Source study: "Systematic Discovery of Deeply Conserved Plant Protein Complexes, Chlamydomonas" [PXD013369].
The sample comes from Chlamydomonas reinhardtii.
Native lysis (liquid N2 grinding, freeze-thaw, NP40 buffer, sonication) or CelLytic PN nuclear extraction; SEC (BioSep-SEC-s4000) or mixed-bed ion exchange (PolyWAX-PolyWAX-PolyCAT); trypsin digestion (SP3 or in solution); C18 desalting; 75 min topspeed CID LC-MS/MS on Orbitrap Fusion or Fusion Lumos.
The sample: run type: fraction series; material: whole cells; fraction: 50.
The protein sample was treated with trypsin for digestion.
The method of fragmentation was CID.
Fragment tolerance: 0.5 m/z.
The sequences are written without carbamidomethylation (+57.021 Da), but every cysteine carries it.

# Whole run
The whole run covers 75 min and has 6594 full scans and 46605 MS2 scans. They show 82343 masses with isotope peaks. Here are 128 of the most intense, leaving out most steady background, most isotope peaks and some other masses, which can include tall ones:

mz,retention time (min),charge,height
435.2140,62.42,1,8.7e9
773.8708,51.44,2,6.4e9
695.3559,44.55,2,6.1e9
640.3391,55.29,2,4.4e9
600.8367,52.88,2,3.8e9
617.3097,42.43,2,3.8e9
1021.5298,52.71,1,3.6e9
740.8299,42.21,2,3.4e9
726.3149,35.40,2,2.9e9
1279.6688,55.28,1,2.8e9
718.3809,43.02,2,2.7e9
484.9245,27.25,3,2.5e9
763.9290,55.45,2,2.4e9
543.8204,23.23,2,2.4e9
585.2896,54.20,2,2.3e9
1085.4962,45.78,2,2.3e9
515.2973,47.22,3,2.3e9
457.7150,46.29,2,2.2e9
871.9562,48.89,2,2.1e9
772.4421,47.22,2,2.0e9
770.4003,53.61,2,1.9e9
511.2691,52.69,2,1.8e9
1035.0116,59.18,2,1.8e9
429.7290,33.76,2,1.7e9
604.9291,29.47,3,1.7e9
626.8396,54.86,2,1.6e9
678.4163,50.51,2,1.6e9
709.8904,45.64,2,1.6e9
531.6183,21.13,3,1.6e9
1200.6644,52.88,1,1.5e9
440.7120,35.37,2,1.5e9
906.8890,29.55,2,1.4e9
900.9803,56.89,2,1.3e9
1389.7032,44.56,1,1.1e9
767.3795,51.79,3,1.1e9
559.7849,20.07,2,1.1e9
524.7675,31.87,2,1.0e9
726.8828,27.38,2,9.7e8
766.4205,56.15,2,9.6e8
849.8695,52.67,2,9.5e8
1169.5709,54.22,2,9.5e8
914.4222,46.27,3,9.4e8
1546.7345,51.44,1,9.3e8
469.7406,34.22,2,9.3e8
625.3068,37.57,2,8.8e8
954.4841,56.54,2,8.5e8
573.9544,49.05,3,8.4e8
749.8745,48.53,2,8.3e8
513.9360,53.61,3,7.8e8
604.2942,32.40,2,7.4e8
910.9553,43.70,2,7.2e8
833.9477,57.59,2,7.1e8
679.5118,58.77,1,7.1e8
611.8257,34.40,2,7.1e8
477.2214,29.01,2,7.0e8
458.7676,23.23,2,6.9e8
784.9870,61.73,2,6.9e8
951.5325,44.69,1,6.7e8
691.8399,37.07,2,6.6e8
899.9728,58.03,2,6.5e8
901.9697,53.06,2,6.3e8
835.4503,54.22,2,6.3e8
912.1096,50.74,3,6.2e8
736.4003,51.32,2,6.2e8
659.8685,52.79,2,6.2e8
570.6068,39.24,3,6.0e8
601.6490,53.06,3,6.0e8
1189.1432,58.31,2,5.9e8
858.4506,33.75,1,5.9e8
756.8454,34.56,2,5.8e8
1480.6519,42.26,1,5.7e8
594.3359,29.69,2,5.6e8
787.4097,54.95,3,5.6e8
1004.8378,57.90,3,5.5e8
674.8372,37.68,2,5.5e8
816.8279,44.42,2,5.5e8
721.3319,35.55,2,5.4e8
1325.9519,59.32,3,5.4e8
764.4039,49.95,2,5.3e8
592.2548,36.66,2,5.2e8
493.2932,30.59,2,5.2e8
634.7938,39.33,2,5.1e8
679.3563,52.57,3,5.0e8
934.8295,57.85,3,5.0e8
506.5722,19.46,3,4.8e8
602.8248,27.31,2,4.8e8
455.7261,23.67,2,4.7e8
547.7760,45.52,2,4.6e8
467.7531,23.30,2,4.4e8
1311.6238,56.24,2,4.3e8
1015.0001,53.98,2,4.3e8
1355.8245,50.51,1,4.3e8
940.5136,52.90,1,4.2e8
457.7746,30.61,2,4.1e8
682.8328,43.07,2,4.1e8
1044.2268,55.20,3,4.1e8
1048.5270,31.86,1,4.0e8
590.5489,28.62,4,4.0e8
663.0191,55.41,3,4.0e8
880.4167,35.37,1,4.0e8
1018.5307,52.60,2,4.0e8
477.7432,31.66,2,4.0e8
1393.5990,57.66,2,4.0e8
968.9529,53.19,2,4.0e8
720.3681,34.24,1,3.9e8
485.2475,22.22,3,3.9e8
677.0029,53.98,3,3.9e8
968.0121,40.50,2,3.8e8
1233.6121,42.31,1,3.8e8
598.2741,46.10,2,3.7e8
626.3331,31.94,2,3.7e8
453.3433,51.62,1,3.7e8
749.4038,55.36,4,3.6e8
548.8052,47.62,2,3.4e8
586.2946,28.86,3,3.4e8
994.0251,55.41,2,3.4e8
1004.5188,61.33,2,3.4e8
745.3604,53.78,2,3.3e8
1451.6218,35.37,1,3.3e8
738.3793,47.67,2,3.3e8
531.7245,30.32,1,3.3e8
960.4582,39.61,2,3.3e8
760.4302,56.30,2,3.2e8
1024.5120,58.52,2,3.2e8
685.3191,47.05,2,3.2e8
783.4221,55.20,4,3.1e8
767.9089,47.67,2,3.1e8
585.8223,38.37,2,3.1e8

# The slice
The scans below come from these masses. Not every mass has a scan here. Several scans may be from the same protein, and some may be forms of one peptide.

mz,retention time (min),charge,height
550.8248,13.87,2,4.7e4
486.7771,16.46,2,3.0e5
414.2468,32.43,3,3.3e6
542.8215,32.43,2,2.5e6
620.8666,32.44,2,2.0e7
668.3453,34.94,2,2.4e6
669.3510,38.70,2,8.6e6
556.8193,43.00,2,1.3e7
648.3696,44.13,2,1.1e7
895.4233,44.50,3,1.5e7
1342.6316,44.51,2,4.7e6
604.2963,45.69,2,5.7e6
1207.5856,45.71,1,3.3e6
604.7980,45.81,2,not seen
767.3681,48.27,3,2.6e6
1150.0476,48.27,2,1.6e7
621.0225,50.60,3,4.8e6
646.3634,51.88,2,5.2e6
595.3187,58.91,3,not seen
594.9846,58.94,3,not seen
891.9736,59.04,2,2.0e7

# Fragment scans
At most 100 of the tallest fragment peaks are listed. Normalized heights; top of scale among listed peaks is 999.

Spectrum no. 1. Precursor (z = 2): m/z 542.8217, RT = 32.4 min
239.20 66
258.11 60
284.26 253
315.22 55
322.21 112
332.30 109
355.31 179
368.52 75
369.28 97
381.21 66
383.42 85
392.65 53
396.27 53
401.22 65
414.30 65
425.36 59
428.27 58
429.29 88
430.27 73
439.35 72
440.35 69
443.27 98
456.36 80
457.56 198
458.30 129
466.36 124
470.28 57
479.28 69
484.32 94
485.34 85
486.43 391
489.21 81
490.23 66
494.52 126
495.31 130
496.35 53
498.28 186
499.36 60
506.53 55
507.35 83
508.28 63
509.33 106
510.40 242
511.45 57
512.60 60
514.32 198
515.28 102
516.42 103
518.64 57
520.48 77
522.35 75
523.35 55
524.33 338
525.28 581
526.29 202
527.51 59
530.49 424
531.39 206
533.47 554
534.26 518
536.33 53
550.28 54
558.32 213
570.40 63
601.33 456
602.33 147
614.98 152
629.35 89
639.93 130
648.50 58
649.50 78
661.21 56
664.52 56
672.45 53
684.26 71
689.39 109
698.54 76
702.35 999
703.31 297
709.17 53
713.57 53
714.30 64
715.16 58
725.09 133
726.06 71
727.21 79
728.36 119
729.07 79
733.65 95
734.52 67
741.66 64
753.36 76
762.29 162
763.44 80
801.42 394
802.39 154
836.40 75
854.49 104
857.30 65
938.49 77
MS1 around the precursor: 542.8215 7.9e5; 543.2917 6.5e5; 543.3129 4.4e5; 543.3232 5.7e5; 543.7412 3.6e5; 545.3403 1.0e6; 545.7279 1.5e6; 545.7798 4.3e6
Best hit: LGLVTGPDGKK, probability 0.99
Source protein: Chloroplast ribonuclease (RNB2, A3RLY2)
Fragment matches:
y3	332.30
y6	601.33
y7	702.35
y8	801.42
y10^2	486.43
b3	284.26
b4	383.42
b5	484.32
b8	753.36
b10	938.49
y3-17	315.22
y4-18	429.29
y7-18	684.26
b5-18	466.36
a4	355.31
precursor-18^2	533.47
y6 iso1	602.33
y7 iso1	703.31
y8 iso1	802.39

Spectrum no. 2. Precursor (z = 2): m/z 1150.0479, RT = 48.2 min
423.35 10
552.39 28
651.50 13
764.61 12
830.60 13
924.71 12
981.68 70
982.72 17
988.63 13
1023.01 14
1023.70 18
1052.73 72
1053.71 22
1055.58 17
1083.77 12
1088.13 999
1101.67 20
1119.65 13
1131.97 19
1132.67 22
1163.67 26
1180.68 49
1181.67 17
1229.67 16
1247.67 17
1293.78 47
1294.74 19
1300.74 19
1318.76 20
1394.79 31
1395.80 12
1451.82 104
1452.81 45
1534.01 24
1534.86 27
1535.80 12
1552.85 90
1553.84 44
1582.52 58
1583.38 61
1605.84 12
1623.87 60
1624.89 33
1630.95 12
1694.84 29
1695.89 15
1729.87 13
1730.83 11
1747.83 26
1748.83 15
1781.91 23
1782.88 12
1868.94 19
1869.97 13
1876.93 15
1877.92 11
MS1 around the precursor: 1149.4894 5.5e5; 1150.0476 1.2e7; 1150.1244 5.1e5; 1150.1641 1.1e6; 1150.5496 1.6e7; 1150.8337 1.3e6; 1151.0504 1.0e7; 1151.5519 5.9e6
Best hit: SSGGAASSAATGTLQAGCLVEFEK, probability 0.99
Source protein: Chloroplast ribonuclease (RNB2, A3RLY2)
Fragment matches:
y3	423.35
y4	552.39
y8	981.68
y9	1052.73
y10	1180.68
y11	1293.78
y12	1394.79
y13	1451.82
y14	1552.85
y15	1623.87
y16	1694.84
y17	1781.91
b14	1119.65
b15	1247.67
b16	1318.76
b20	1747.83
b21	1876.93
y10-17	1163.67
y14-18	1534.86
b14-18	1101.67
b15-18	1229.67
b16-18	1300.74
b20-18	1729.87
y8 iso1	982.72
y9 iso1	1053.71
y10 iso1	1181.67
y11 iso1	1294.74
y12 iso1	1395.80
y13 iso1	1452.81
y14 iso1	1553.84
y15 iso1	1624.89
y16 iso1	1695.89
b20 iso1	1748.83
y17 iso1	1782.88
b21 iso1	1877.92

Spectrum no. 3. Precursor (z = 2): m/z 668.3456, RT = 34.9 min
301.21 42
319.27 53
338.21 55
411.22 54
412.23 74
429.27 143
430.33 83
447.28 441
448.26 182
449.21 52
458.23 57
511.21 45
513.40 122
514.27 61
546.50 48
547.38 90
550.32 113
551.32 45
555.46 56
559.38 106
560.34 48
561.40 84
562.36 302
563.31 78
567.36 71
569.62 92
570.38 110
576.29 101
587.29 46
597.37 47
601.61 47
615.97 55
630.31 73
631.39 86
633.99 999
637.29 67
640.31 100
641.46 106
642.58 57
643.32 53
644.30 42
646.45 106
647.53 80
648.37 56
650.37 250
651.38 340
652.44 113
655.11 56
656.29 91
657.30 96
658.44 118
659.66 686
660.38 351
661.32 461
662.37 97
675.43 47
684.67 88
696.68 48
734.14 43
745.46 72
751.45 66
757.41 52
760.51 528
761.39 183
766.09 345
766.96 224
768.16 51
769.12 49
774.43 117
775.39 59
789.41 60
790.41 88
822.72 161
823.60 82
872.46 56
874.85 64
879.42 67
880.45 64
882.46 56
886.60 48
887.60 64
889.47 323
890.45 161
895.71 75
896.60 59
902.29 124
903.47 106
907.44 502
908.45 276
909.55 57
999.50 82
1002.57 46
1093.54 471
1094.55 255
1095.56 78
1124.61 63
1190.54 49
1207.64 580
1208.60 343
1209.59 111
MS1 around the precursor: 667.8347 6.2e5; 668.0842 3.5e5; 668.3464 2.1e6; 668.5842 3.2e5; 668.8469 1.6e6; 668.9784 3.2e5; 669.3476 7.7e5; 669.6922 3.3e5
Best hit: KNWFVVDQSGR, probability 0.99
Source protein: Chloroplast ribonuclease (RNB2, A3RLY2)
Fragment matches:
y3	319.27
y4	447.28
y5	562.36
y6	661.32
y7	760.51
y8	907.44
y9	1093.54
y9^2	547.38
y10	1207.64
b3	429.27
b4	576.29
b5	675.43
b6	774.43
b7	889.47
y3-18	301.21
y6-18	643.32
b3-18	411.22
b3-17	412.23
b4-17	559.38
b5-18	657.30
b5-17	658.44
b6-17	757.41
b7-17	872.46
b8-18	999.50
precursor-18^2	659.66
y4 iso1	448.26
b4-17 iso1	560.34
y5 iso1	563.31
y6 iso1	662.37
y7 iso1	761.39
b6 iso1	775.39
y8 iso1	908.45
y9 iso1	1094.55
y10 iso1	1208.60

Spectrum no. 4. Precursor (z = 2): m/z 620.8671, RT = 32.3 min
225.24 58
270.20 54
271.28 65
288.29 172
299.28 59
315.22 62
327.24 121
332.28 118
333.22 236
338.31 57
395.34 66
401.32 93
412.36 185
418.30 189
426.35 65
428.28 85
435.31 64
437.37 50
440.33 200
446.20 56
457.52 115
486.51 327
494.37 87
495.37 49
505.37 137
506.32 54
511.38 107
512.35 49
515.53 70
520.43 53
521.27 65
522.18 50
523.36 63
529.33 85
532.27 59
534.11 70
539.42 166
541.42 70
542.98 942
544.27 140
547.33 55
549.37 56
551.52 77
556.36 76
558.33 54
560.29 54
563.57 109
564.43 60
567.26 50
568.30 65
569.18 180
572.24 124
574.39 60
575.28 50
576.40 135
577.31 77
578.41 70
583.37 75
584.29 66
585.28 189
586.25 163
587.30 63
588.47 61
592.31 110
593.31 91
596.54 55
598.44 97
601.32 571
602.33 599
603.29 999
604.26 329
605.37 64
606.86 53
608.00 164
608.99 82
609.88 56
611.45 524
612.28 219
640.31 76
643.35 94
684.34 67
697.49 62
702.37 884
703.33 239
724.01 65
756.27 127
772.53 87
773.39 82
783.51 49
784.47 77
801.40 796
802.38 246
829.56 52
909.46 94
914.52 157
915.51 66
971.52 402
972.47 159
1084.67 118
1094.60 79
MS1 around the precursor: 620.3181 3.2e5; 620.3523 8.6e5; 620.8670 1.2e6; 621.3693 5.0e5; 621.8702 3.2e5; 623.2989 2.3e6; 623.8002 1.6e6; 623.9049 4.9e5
Against scan 1, the neutral mass is about 156.09 Da heavier. The two peak together, so the shorter may have broken off the longer in the ion source. Recurring here: that scan's y3, y6, y7, y8 and y10^2. Moved by the same mass: scan 1's b3 to 440.33 (b5 here), b4 to 539.42 (b6 here), b5 to 640.31 (b7 here), b8 to 909.46 (b10 here), b10 to 1094.60 (b12 here).
Best hit: GVLGLVTGPDGKK, probability 0.99
Source protein: Chloroplast ribonuclease (RNB2, A3RLY2)
Fragment matches:
y3	332.28
y5	544.27
y6	601.32
y7	702.37
y8	801.40
y8^2	401.32
y9	914.52
y10	971.52
y10^2	486.51
y11	1084.67
y11^2	542.98
y12^2	592.31
b3	270.20
b4	327.24
b5	440.33
b6	539.42
b7	640.31
b8	697.49
b10	909.46
b12	1094.60
y3-17	315.22
y7-18	684.34
y8-18	783.51
y8-17	784.47
b6-18	521.27
a4	299.28
a5	412.36
a6	511.38
precursor-18^2	611.45
y7 iso1	703.33
y8 iso1	802.38
y9 iso1	915.51
y10 iso1	972.47

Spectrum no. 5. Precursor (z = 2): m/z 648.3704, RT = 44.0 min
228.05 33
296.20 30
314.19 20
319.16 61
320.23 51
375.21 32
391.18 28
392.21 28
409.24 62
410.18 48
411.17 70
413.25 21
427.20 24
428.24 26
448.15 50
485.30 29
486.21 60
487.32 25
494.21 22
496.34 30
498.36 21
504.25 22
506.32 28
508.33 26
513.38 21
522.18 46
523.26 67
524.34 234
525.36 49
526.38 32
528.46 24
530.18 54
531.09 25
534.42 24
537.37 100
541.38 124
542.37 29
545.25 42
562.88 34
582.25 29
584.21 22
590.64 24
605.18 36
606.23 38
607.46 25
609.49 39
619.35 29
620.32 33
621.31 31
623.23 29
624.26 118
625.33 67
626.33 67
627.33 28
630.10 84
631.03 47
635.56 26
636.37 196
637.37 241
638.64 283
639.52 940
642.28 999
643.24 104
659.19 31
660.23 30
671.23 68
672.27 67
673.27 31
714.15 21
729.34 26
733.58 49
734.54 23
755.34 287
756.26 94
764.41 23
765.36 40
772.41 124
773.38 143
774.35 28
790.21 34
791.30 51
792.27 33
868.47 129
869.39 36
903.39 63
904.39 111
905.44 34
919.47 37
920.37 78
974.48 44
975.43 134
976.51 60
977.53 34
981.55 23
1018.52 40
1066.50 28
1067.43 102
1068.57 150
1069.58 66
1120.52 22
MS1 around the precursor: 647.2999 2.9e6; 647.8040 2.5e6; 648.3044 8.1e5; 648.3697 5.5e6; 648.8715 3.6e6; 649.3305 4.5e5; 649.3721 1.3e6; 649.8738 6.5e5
Best hit: QVSLLLPPESGR, probability 0.99
Source protein: Chloroplast ribonuclease (RNB2, A3RLY2)
Fragment matches:
y3	319.16
y4	448.15
y5	545.25
y6	642.28
y7	755.34
y8	868.47
y9	981.55
y10	1068.57
b2	228.05
b4	428.24
b5	541.38
y6-18	624.26
b4-17	411.17
b5-18	523.26
b5-17	524.34
b6-18	636.37
b6-17	637.37
a5	513.38
precursor-18^2	639.52
b5-17 iso1	525.36
b5 iso1	542.37
y6 iso1	643.24
y7 iso1	756.26
y8 iso1	869.39
y10 iso1	1069.58

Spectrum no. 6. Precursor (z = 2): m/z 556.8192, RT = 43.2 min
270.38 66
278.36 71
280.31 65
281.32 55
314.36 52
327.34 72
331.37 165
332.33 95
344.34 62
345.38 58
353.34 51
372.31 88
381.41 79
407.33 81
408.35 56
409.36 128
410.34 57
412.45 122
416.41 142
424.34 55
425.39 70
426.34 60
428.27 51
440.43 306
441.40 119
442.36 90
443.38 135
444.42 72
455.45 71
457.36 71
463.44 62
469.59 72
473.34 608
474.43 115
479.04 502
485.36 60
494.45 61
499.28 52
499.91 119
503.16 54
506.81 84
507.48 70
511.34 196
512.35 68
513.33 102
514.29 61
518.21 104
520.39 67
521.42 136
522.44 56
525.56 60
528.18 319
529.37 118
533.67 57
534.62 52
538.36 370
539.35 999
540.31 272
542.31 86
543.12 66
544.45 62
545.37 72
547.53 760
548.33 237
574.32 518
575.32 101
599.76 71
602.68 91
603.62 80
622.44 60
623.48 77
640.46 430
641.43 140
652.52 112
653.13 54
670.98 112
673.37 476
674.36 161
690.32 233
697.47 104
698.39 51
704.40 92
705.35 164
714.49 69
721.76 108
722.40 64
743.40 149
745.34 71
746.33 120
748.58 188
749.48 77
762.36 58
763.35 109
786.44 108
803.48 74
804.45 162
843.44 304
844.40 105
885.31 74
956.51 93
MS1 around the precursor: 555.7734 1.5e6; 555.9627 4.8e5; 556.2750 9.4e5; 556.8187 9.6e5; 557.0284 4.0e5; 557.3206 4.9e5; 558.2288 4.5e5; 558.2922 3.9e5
Compared with scan 4, this peptide measures about 128.10 Da lighter. Recurring here: scan 4's b4, b5, b6, b7 and b8. Shifted by that mass: that scan's y5 to 416.41 (y4 here), y6 to 473.34 (y5 here), y7 to 574.32 (y6 here), y8 to 673.37 (y7 here), y9 to 786.44 (y8 here).
Best hit: GVLGLVTGPDGK, probability 0.99
Source protein: Chloroplast ribonuclease (RNB2, A3RLY2)
Fragment matches:
y4	416.41
y5	473.34
y6	574.32
y7	673.37
y8	786.44
y9	843.44
y10	956.51
y10^2	479.04
y11^2	528.18
b4	327.34
b5	440.43
b6	539.35
b7	640.46
b8	697.47
b6-18	521.42
b7-18	622.44
precursor-18^2	547.53
b5 iso1	441.40
y5 iso1	474.43
b6-18 iso1	522.44
b6 iso1	540.31
y6 iso1	575.32
b7 iso1	641.43
y7 iso1	674.36
b8 iso1	698.39
y9 iso1	844.40

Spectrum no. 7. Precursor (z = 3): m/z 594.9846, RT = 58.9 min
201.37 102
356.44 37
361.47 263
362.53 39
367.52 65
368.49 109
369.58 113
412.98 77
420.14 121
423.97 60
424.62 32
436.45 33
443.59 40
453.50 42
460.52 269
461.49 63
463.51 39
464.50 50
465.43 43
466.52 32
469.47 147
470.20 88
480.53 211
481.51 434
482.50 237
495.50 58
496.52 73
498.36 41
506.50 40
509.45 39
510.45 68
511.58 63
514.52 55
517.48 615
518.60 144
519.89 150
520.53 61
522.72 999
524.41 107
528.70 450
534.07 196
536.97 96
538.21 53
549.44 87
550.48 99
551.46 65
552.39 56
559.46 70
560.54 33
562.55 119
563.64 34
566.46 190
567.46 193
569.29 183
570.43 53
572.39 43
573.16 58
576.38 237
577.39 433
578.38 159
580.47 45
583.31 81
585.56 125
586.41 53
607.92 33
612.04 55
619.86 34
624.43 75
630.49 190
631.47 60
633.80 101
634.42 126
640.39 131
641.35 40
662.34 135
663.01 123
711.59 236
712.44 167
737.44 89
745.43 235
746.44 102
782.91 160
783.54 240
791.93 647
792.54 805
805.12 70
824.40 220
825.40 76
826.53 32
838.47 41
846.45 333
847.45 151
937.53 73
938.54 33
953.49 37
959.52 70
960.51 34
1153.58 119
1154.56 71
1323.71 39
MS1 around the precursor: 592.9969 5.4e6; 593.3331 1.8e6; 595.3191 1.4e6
Best hit: AEPEAAAALLTDIGVWR, probability 0.99
Source protein: Chloroplast ribonuclease (RNB2, A3RLY2)
Fragment matches:
y2	361.47
y4	517.48
y5	630.49
y6	745.43
y7	846.45
y8	959.52
y8^2	480.53
y9^2	536.97
y10^2	572.39
y11^2	607.92
y15^2	791.93
b2	201.37
b5	498.36
b6	569.29
b7	640.39
b8	711.59
b8^2	356.44
b9	824.40
b9^2	412.98
b10	937.53
b10^2	469.47
b11^2	519.89
b12	1153.58
b12^2	577.39
b13^2	633.80
b14	1323.71
b14^2	662.34
b16^2	805.12
y3 or b10-18^2	460.52
y2 iso1	362.53
y4 iso1	518.60
b6 iso1	570.43
y5 iso1	631.47
b7 iso1	641.35
y6 iso1	746.44
b9 iso1	825.40
y7 iso1	847.45
b10 iso1	938.54
y8 iso1	960.51
b12 iso1	1154.56

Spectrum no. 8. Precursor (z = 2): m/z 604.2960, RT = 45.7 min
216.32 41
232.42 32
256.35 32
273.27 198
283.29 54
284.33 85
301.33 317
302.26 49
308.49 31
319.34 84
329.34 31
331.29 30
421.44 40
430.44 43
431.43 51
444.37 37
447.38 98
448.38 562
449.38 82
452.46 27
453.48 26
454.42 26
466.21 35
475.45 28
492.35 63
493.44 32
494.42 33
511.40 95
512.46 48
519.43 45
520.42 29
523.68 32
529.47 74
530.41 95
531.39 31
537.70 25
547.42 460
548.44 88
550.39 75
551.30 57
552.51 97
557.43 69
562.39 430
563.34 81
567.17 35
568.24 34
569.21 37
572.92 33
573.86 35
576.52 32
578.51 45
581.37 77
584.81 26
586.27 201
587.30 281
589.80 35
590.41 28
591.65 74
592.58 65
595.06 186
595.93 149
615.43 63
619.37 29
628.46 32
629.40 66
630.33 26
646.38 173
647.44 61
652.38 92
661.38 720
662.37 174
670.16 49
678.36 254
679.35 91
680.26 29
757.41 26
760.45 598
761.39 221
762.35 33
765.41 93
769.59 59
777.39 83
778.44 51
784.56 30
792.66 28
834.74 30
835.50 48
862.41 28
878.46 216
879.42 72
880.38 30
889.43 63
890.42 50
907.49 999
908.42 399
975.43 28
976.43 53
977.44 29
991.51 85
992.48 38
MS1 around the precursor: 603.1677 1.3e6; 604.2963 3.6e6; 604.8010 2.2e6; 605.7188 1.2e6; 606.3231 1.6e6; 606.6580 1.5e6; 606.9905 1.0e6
Relative to scan 3, the neutral mass is about 128.10 Da lighter. Recurring here: that scan's y3, y4, y5, y6, y7 and y8. Shifted by that mass: scan 3's b3 to 301.33 (b2 here), b4 to 448.38 (b3 here), b5 to 547.42 (b4 here), b6 to 646.38 (b5 here).
Best hit: NWFVVDQSGR, probability 0.99
Source protein: Chloroplast ribonuclease (RNB2, A3RLY2)
Fragment matches:
y3	319.34
y4	447.38
y5	562.39
y6	661.38
y7	760.45
y8	907.49
b2	301.33
b3	448.38
b4	547.42
b5	646.38
b8	976.43
b2-18	283.29
b2-17	284.33
b4-17	530.41
b5-18	628.46
b5-17	629.40
a2	273.27
a4	519.43
b3 iso1	449.38
b4-17 iso1	531.39
b4 iso1	548.44
y5 iso1	563.34
b5-17 iso1	630.33
b5 iso1	647.44
y6 iso1	662.37
y8 iso1	908.42
b8 iso1	977.44

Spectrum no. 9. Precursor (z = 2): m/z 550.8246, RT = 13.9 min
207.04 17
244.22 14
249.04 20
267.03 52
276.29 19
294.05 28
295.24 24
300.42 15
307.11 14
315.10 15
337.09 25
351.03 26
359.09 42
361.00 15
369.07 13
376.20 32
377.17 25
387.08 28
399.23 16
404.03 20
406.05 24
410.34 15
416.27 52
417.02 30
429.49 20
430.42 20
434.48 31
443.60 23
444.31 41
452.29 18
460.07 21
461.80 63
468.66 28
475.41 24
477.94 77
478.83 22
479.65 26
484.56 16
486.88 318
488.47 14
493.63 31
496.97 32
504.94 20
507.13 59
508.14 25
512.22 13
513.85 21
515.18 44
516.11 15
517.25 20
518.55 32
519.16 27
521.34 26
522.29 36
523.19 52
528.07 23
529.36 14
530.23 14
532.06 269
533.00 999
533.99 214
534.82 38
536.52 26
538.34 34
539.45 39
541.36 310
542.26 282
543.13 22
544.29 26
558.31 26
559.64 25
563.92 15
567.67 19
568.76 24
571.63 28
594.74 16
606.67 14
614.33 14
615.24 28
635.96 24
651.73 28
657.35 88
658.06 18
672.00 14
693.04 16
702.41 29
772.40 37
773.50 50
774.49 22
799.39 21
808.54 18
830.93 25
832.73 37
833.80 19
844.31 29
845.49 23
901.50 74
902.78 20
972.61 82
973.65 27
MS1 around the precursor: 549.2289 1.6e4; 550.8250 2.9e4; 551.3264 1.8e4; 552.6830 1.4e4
Best hit: KAEDVAALRK, probability 0.99
Source protein: Chloroplast ribonuclease (RNB2, A3RLY2)
Fragment matches:
y5	558.31
y6	657.35
y7	772.40
y8	901.50
y9	972.61
y9^2	486.88
b4	444.31
y9 iso1	973.65

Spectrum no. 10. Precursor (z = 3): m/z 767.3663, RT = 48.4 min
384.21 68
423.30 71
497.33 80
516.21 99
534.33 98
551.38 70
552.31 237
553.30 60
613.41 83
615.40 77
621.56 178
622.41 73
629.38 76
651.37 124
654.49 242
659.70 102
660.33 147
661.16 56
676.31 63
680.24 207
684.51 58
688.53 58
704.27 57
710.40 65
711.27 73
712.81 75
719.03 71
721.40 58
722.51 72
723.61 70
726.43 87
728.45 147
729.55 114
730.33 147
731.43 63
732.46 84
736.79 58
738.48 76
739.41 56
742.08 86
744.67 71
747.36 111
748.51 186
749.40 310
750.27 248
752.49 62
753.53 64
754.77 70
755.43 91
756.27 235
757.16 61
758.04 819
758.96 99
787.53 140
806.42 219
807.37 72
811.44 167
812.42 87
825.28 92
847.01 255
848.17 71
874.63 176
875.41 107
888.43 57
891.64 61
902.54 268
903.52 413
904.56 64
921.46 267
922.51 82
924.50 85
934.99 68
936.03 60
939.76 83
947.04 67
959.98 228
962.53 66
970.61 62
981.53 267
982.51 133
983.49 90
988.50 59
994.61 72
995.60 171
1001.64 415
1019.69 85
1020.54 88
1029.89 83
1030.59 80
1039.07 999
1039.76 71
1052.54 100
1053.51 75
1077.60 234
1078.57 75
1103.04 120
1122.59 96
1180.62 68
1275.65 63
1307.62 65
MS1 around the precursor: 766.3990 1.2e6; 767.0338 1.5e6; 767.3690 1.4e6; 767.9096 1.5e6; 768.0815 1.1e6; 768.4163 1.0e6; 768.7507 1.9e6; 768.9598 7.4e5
Best hit: SSGGAASSAATGTLQAGCLVEFEK at M+1, probability 0.90
Source protein: Chloroplast ribonuclease (RNB2, A3RLY2)
Fragment matches:
y3	423.30
y4	552.31
y5	651.37
y7	924.50
y8	981.53
y9	1052.54
y10	1180.62
y13^2	726.43
y17^2	891.64
y18^2	934.99
y19^2	970.61
b9	676.31
b10	747.36
b16^2	659.70
b19^2	825.28
b20^2	874.63
y4-18	534.33
y11-18	1275.65
y4 iso1	553.30
y8 iso1	982.51
y9 iso1	1053.51

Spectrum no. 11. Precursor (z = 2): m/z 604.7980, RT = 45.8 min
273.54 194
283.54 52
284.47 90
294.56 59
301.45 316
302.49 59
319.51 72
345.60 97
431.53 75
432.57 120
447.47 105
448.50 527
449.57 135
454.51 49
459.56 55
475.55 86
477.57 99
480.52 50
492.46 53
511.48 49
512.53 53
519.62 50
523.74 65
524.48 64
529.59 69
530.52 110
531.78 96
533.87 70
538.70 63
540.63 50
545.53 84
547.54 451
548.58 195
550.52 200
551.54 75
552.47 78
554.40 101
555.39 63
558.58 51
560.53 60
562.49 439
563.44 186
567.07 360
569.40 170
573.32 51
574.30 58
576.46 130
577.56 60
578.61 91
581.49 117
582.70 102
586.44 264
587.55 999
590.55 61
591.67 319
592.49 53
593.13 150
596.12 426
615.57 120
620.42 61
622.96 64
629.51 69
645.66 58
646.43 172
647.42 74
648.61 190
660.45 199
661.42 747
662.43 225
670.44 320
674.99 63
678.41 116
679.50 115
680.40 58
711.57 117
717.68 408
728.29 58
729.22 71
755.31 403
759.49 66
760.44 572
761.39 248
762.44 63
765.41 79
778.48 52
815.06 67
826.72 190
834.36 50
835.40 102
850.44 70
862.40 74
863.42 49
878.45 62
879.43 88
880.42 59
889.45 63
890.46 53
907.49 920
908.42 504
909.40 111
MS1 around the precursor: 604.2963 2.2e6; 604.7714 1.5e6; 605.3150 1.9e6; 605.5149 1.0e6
Best hit: NWFVVDQSGR at M+1, probability 0.99
Source protein: Chloroplast ribonuclease (RNB2, A3RLY2)
Fragment matches:
y4	447.47
y5	562.49
y6	661.42
y7	760.44
y8	907.49
b2	301.45
b3	448.50
b5	646.43
b4-17	530.52
b5-17	629.51
b4 or y9^2	547.54
b3 iso1	449.57
y5 iso1	563.44
b5 iso1	647.42
y6 iso1	662.43
y8 iso1	908.42

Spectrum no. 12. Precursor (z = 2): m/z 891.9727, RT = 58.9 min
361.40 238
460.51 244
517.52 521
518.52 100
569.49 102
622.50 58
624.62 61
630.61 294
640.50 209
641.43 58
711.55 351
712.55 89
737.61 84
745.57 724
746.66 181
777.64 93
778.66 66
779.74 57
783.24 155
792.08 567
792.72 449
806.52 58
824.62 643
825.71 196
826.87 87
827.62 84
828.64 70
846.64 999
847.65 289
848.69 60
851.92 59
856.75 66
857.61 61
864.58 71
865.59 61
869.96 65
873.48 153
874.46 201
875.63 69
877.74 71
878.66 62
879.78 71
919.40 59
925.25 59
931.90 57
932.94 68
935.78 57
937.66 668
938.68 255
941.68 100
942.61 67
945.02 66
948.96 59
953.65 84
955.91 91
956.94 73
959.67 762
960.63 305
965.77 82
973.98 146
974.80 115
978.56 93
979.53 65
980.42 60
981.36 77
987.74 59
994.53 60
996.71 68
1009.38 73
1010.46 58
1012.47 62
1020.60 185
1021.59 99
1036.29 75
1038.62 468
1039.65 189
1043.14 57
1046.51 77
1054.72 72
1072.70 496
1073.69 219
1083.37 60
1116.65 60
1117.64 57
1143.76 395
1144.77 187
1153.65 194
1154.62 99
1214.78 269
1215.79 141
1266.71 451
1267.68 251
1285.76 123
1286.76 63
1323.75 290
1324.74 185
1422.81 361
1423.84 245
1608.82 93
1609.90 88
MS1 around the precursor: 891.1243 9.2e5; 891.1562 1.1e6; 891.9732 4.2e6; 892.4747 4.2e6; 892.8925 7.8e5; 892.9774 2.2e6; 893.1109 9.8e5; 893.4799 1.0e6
The same neutral mass as scan 7, at another charge and at about the same time. Recurring here: scan 7's b14, y2, y4, y5, y6, y7, y8 and y15^2.
Best hit: AEPEAAAALLTDIGVWR, probability 0.99
Source protein: Chloroplast ribonuclease (RNB2, A3RLY2)
Fragment matches:
y2	361.40
y3	460.51
y4	517.52
y5	630.61
y6	745.57
y7	846.64
y8	959.67
y9	1072.70
y10	1143.76
y11	1214.78
y12	1285.76
y15^2	792.08
y16^2	856.75
b6	569.49
b7	640.50
b8	711.55
b9	824.62
b10	937.66
b11	1038.62
b12	1153.65
b13	1266.71
b14	1323.75
b15	1422.81
b16	1608.82
y8-18	941.68
y9-18	1054.72
y15-18^2	783.24
b7-18	622.50
b9-18	806.52
b11-18	1020.60
y4 iso1	518.52
b7 iso1	641.43
b8 iso1	712.55
y6 iso1	746.66
b9 iso1	825.71
y7 iso1	847.65
b10 iso1	938.68
y8 iso1	960.63
b11-18 iso1	1021.59
b11 iso1	1039.65
y9 iso1	1073.69
y10 iso1	1144.77
b12 iso1	1154.62
y11 iso1	1215.79
b13 iso1	1267.68
y12 iso1	1286.76
b14 iso1	1324.74
b15 iso1	1423.84
b16 iso1	1609.90

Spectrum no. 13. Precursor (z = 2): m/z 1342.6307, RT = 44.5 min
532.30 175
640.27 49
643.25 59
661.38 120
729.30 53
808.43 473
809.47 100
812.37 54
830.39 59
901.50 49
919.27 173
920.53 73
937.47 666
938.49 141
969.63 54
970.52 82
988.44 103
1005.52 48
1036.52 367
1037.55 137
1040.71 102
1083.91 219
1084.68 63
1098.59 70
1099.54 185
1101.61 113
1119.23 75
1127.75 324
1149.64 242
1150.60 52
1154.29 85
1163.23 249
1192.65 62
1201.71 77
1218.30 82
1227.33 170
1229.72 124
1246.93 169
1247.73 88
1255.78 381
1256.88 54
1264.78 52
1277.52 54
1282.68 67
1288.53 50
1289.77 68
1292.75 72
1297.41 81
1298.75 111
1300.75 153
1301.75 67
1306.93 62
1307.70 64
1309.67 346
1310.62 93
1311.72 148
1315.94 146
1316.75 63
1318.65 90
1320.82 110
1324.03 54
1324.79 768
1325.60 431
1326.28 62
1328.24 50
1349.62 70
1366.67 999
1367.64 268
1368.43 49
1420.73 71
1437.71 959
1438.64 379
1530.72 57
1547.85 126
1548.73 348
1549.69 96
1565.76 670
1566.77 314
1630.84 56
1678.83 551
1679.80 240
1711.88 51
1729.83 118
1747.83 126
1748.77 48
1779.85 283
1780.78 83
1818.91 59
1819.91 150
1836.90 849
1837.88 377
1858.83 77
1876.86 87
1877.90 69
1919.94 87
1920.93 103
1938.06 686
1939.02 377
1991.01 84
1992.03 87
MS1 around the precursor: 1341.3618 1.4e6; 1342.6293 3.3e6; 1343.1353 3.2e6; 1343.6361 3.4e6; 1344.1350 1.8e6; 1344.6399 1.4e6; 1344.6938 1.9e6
Compared with scan 2, this peptide measures about 385.17 Da heavier. Recurring here: scan 2's b16, b20 and b21. Shifted by that mass: scan 2's y3 to 808.43 (y6 here), y4 to 937.47 (y7 here), y8 to 1366.67 (y11 here), y9 to 1437.71 (y12 here), y10 to 1565.76 (y13 here).
Best hit: SSGGAASSAATGTLQAGCLVEFEKNDR, probability 0.99
Source protein: Chloroplast ribonuclease (RNB2, A3RLY2)
Fragment matches:
y4	532.30
y5	661.38
y6	808.43
y7	937.47
y8	1036.52
y9	1149.64
y10	1309.67
y11	1366.67
y12	1437.71
y13	1565.76
y14	1678.83
y15	1779.85
y16	1836.90
y16^2	919.27
y17	1938.06
y17^2	969.63
y19^2	1040.71
y21^2	1127.75
y22^2	1163.23
y24^2	1227.33
b16	1318.65
b20	1747.83
b21	1876.86
y5-18	643.25
y7-17	920.53
y10-17	1292.75
y11-17	1349.62
y12-17	1420.73
y13-18	1547.85
y13-17	1548.73
y16-18	1818.91
y16-17	1819.91
y17-18	1919.94
y18-18	1991.01
y22-18^2	1154.29
y24-18^2	1218.30
b10-18	729.30
b11-18	830.39
b13-18	988.44
b14-18	1101.61
b19-18	1630.84
b20-18	1729.83
b21-18	1858.83
y25^2 or b26^2	1255.78
y6 iso1	809.47
y7 iso1	938.49
y8 iso1	1037.55
y9 iso1	1150.60
y10 iso1	1310.62
y11 iso1	1367.64
y12 iso1	1438.64
y13-17 iso1	1549.69
y13 iso1	1566.77
y14 iso1	1679.80
b20 iso1	1748.77
y15 iso1	1780.78
y16 iso1	1837.88
b21 iso1	1877.90
y17 iso1	1939.02
y18-18 iso1	1992.03

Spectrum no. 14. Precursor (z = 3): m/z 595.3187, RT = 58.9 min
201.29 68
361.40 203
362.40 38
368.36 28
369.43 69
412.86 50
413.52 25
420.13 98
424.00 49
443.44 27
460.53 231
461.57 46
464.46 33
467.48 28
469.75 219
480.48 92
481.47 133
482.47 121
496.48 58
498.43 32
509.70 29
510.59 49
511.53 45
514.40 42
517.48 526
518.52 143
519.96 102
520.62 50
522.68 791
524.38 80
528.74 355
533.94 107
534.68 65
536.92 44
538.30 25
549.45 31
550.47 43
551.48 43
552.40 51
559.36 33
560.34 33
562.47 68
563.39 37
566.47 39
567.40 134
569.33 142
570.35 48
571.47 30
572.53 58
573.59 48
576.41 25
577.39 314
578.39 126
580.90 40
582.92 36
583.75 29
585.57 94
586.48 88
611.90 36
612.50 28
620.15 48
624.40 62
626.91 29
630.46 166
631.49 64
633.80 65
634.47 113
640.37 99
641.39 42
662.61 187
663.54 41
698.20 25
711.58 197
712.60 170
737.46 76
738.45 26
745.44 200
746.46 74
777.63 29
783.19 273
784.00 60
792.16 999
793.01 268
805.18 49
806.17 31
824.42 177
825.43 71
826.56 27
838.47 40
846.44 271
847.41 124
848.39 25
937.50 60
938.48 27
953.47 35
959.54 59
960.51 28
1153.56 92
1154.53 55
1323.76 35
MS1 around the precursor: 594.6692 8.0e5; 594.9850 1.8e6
Best hit: AEPEAAAALLTDIGVWR at M+1, probability 0.99
Source protein: Chloroplast ribonuclease (RNB2, A3RLY2)
Fragment matches:
y2	361.40
y4	517.48
y5	630.46
y6	745.44
y7	846.44
y8	959.54
y8^2	480.48
y9^2	536.92
y10^2	572.53
y15^2	792.16
b2	201.29
b5	498.43
b6	569.33
b7	640.37
b8	711.58
b9	824.42
b10	937.50
b10^2	469.75
b11^2	519.96
b12	1153.56
b12^2	577.39
b14	1323.76
b14^2	662.61
y15-18^2	783.19
y3 or b10-18^2	460.53
y2 iso1	362.40
y4 iso1	518.52
b6 iso1	570.35
y5 iso1	631.49
b7 iso1	641.39
y6 iso1	746.46
b9 iso1	825.43
y7 iso1	847.41
b10 iso1	938.48
y8 iso1	960.51
b12 iso1	1154.53

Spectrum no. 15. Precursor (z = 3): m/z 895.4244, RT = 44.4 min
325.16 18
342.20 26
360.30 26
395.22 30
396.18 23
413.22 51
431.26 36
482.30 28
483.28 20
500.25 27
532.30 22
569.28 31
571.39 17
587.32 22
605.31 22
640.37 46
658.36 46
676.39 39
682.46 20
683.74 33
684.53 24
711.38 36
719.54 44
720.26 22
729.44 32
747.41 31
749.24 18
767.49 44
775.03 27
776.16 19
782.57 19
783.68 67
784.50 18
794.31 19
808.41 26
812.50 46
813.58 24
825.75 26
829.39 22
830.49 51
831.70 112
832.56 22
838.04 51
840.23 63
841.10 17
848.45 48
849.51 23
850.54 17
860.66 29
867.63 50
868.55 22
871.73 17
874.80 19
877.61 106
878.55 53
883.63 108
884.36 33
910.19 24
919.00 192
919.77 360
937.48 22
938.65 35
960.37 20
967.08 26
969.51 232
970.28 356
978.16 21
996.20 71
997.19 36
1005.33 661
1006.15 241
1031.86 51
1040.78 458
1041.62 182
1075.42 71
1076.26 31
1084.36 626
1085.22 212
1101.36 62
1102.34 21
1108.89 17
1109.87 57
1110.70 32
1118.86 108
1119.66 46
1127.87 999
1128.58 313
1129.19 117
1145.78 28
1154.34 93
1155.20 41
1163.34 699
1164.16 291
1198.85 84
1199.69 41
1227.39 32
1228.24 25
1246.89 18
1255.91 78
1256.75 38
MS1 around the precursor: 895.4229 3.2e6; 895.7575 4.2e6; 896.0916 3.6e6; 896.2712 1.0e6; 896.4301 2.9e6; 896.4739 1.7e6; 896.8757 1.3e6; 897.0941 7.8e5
The same neutral mass as scan 13, in a different charge state and at about the same time. The peaks in common include that scan's y4, y6, y7, y16^2, y17^2, y19^2, y21^2 and y22^2.
Best hit: SSGGAASSAATGTLQAGCLVEFEKNDR, probability 0.99
Source protein: Chloroplast ribonuclease (RNB2, A3RLY2)
Fragment matches:
y4	532.30
y6	808.41
y7	937.48
y16^2	919.00
y17^2	969.51
y18^2	1005.33
y19^2	1040.78
y20^2	1084.36
y21^2	1127.87
y22^2	1163.34
y23^2	1198.85
b5	360.30
b6	431.26
b8	605.31
b9	676.39
b10	747.41
b11	848.45
y22-18^2	1154.34
b6-18	413.22
b7-18	500.25
y21-18^2 or y21-17^2	1118.86
b11 iso1	849.51

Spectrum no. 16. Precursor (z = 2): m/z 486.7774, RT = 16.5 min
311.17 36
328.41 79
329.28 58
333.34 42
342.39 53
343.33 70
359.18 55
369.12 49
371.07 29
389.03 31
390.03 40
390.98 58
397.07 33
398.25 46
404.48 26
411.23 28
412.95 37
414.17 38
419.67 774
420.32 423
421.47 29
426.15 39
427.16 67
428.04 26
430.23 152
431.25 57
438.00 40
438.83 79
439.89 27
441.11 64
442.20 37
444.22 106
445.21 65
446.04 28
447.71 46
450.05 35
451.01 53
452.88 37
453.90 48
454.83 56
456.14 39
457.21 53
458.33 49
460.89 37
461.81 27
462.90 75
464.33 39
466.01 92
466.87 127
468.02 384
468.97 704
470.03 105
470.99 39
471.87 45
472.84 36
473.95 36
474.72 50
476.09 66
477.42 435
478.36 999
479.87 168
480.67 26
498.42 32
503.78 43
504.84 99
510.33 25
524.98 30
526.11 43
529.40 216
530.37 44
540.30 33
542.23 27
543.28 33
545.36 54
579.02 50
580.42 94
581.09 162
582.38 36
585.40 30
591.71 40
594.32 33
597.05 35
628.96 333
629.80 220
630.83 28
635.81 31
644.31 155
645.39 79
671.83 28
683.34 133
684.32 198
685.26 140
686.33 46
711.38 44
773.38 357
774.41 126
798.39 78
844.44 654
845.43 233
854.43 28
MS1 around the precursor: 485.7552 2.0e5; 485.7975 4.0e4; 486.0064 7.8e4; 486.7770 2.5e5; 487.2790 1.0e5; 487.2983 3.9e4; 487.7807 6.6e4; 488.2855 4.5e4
Relative to scan 9, this peptide measures about 128.09 Da lighter. Shared peaks include that scan's b4. Shifted by that mass: that scan's y5 to 430.23 (y4 here), y6 to 529.40 (y5 here), y7 to 644.31 (y6 here), y8 to 773.38 (y7 here), y9 to 844.44 (y8 here).
Best hit: KAEDVAALR, probability 0.99
Source protein: Chloroplast ribonuclease (RNB2, A3RLY2)
Fragment matches:
y3	359.18
y4	430.23
y5	529.40
y6	644.31
y7	773.38
y8	844.44
b4	444.22
b5	543.28
b8	798.39
b3-18	311.17
b4-18	426.15
b4-17	427.16
precursor-18^2	477.42
b4-17 iso1	428.04
y4 iso1	431.25
y5 iso1	530.37
y6 iso1	645.39
y7 iso1	774.41
y8 iso1	845.43

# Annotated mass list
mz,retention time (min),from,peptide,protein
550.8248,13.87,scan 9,KAEDVAALRK,RNB2
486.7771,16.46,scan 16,KAEDVAALR,RNB2
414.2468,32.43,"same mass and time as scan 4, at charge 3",GVLGLVTGPDGKK,RNB2
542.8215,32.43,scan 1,LGLVTGPDGKK,RNB2
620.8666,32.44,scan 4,GVLGLVTGPDGKK,RNB2
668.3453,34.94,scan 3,KNWFVVDQSGR,RNB2
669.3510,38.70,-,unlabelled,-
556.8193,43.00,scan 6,GVLGLVTGPDGK,RNB2
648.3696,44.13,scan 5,QVSLLLPPESGR,RNB2
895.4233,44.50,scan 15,SSGGAASSAATGTLQAGCLVEFEKNDR,RNB2
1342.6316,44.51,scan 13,SSGGAASSAATGTLQAGCLVEFEKNDR,RNB2
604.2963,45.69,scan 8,NWFVVDQSGR,RNB2
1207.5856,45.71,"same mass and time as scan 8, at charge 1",NWFVVDQSGR,RNB2
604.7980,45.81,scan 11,NWFVVDQSGR at M+1,RNB2
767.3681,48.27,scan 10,SSGGAASSAATGTLQAGCLVEFEK at M+1,RNB2
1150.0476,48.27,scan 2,SSGGAASSAATGTLQAGCLVEFEK,RNB2
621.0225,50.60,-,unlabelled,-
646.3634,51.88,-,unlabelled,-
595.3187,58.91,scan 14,AEPEAAAALLTDIGVWR at M+1,RNB2
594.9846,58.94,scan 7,AEPEAAAALLTDIGVWR,RNB2
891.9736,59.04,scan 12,AEPEAAAALLTDIGVWR,RNB2

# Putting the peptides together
- Scans 1, 2, 3, 4, 5, 6, 7, 8, 9, 10, 11, 12, 13, 14, 15 and 16: 11 peptides of Chloroplast ribonuclease (RNB2, A3RLY2). These scans cover residues 293-342, 350-361, 443-452 and 547-563 of its 1083 residues.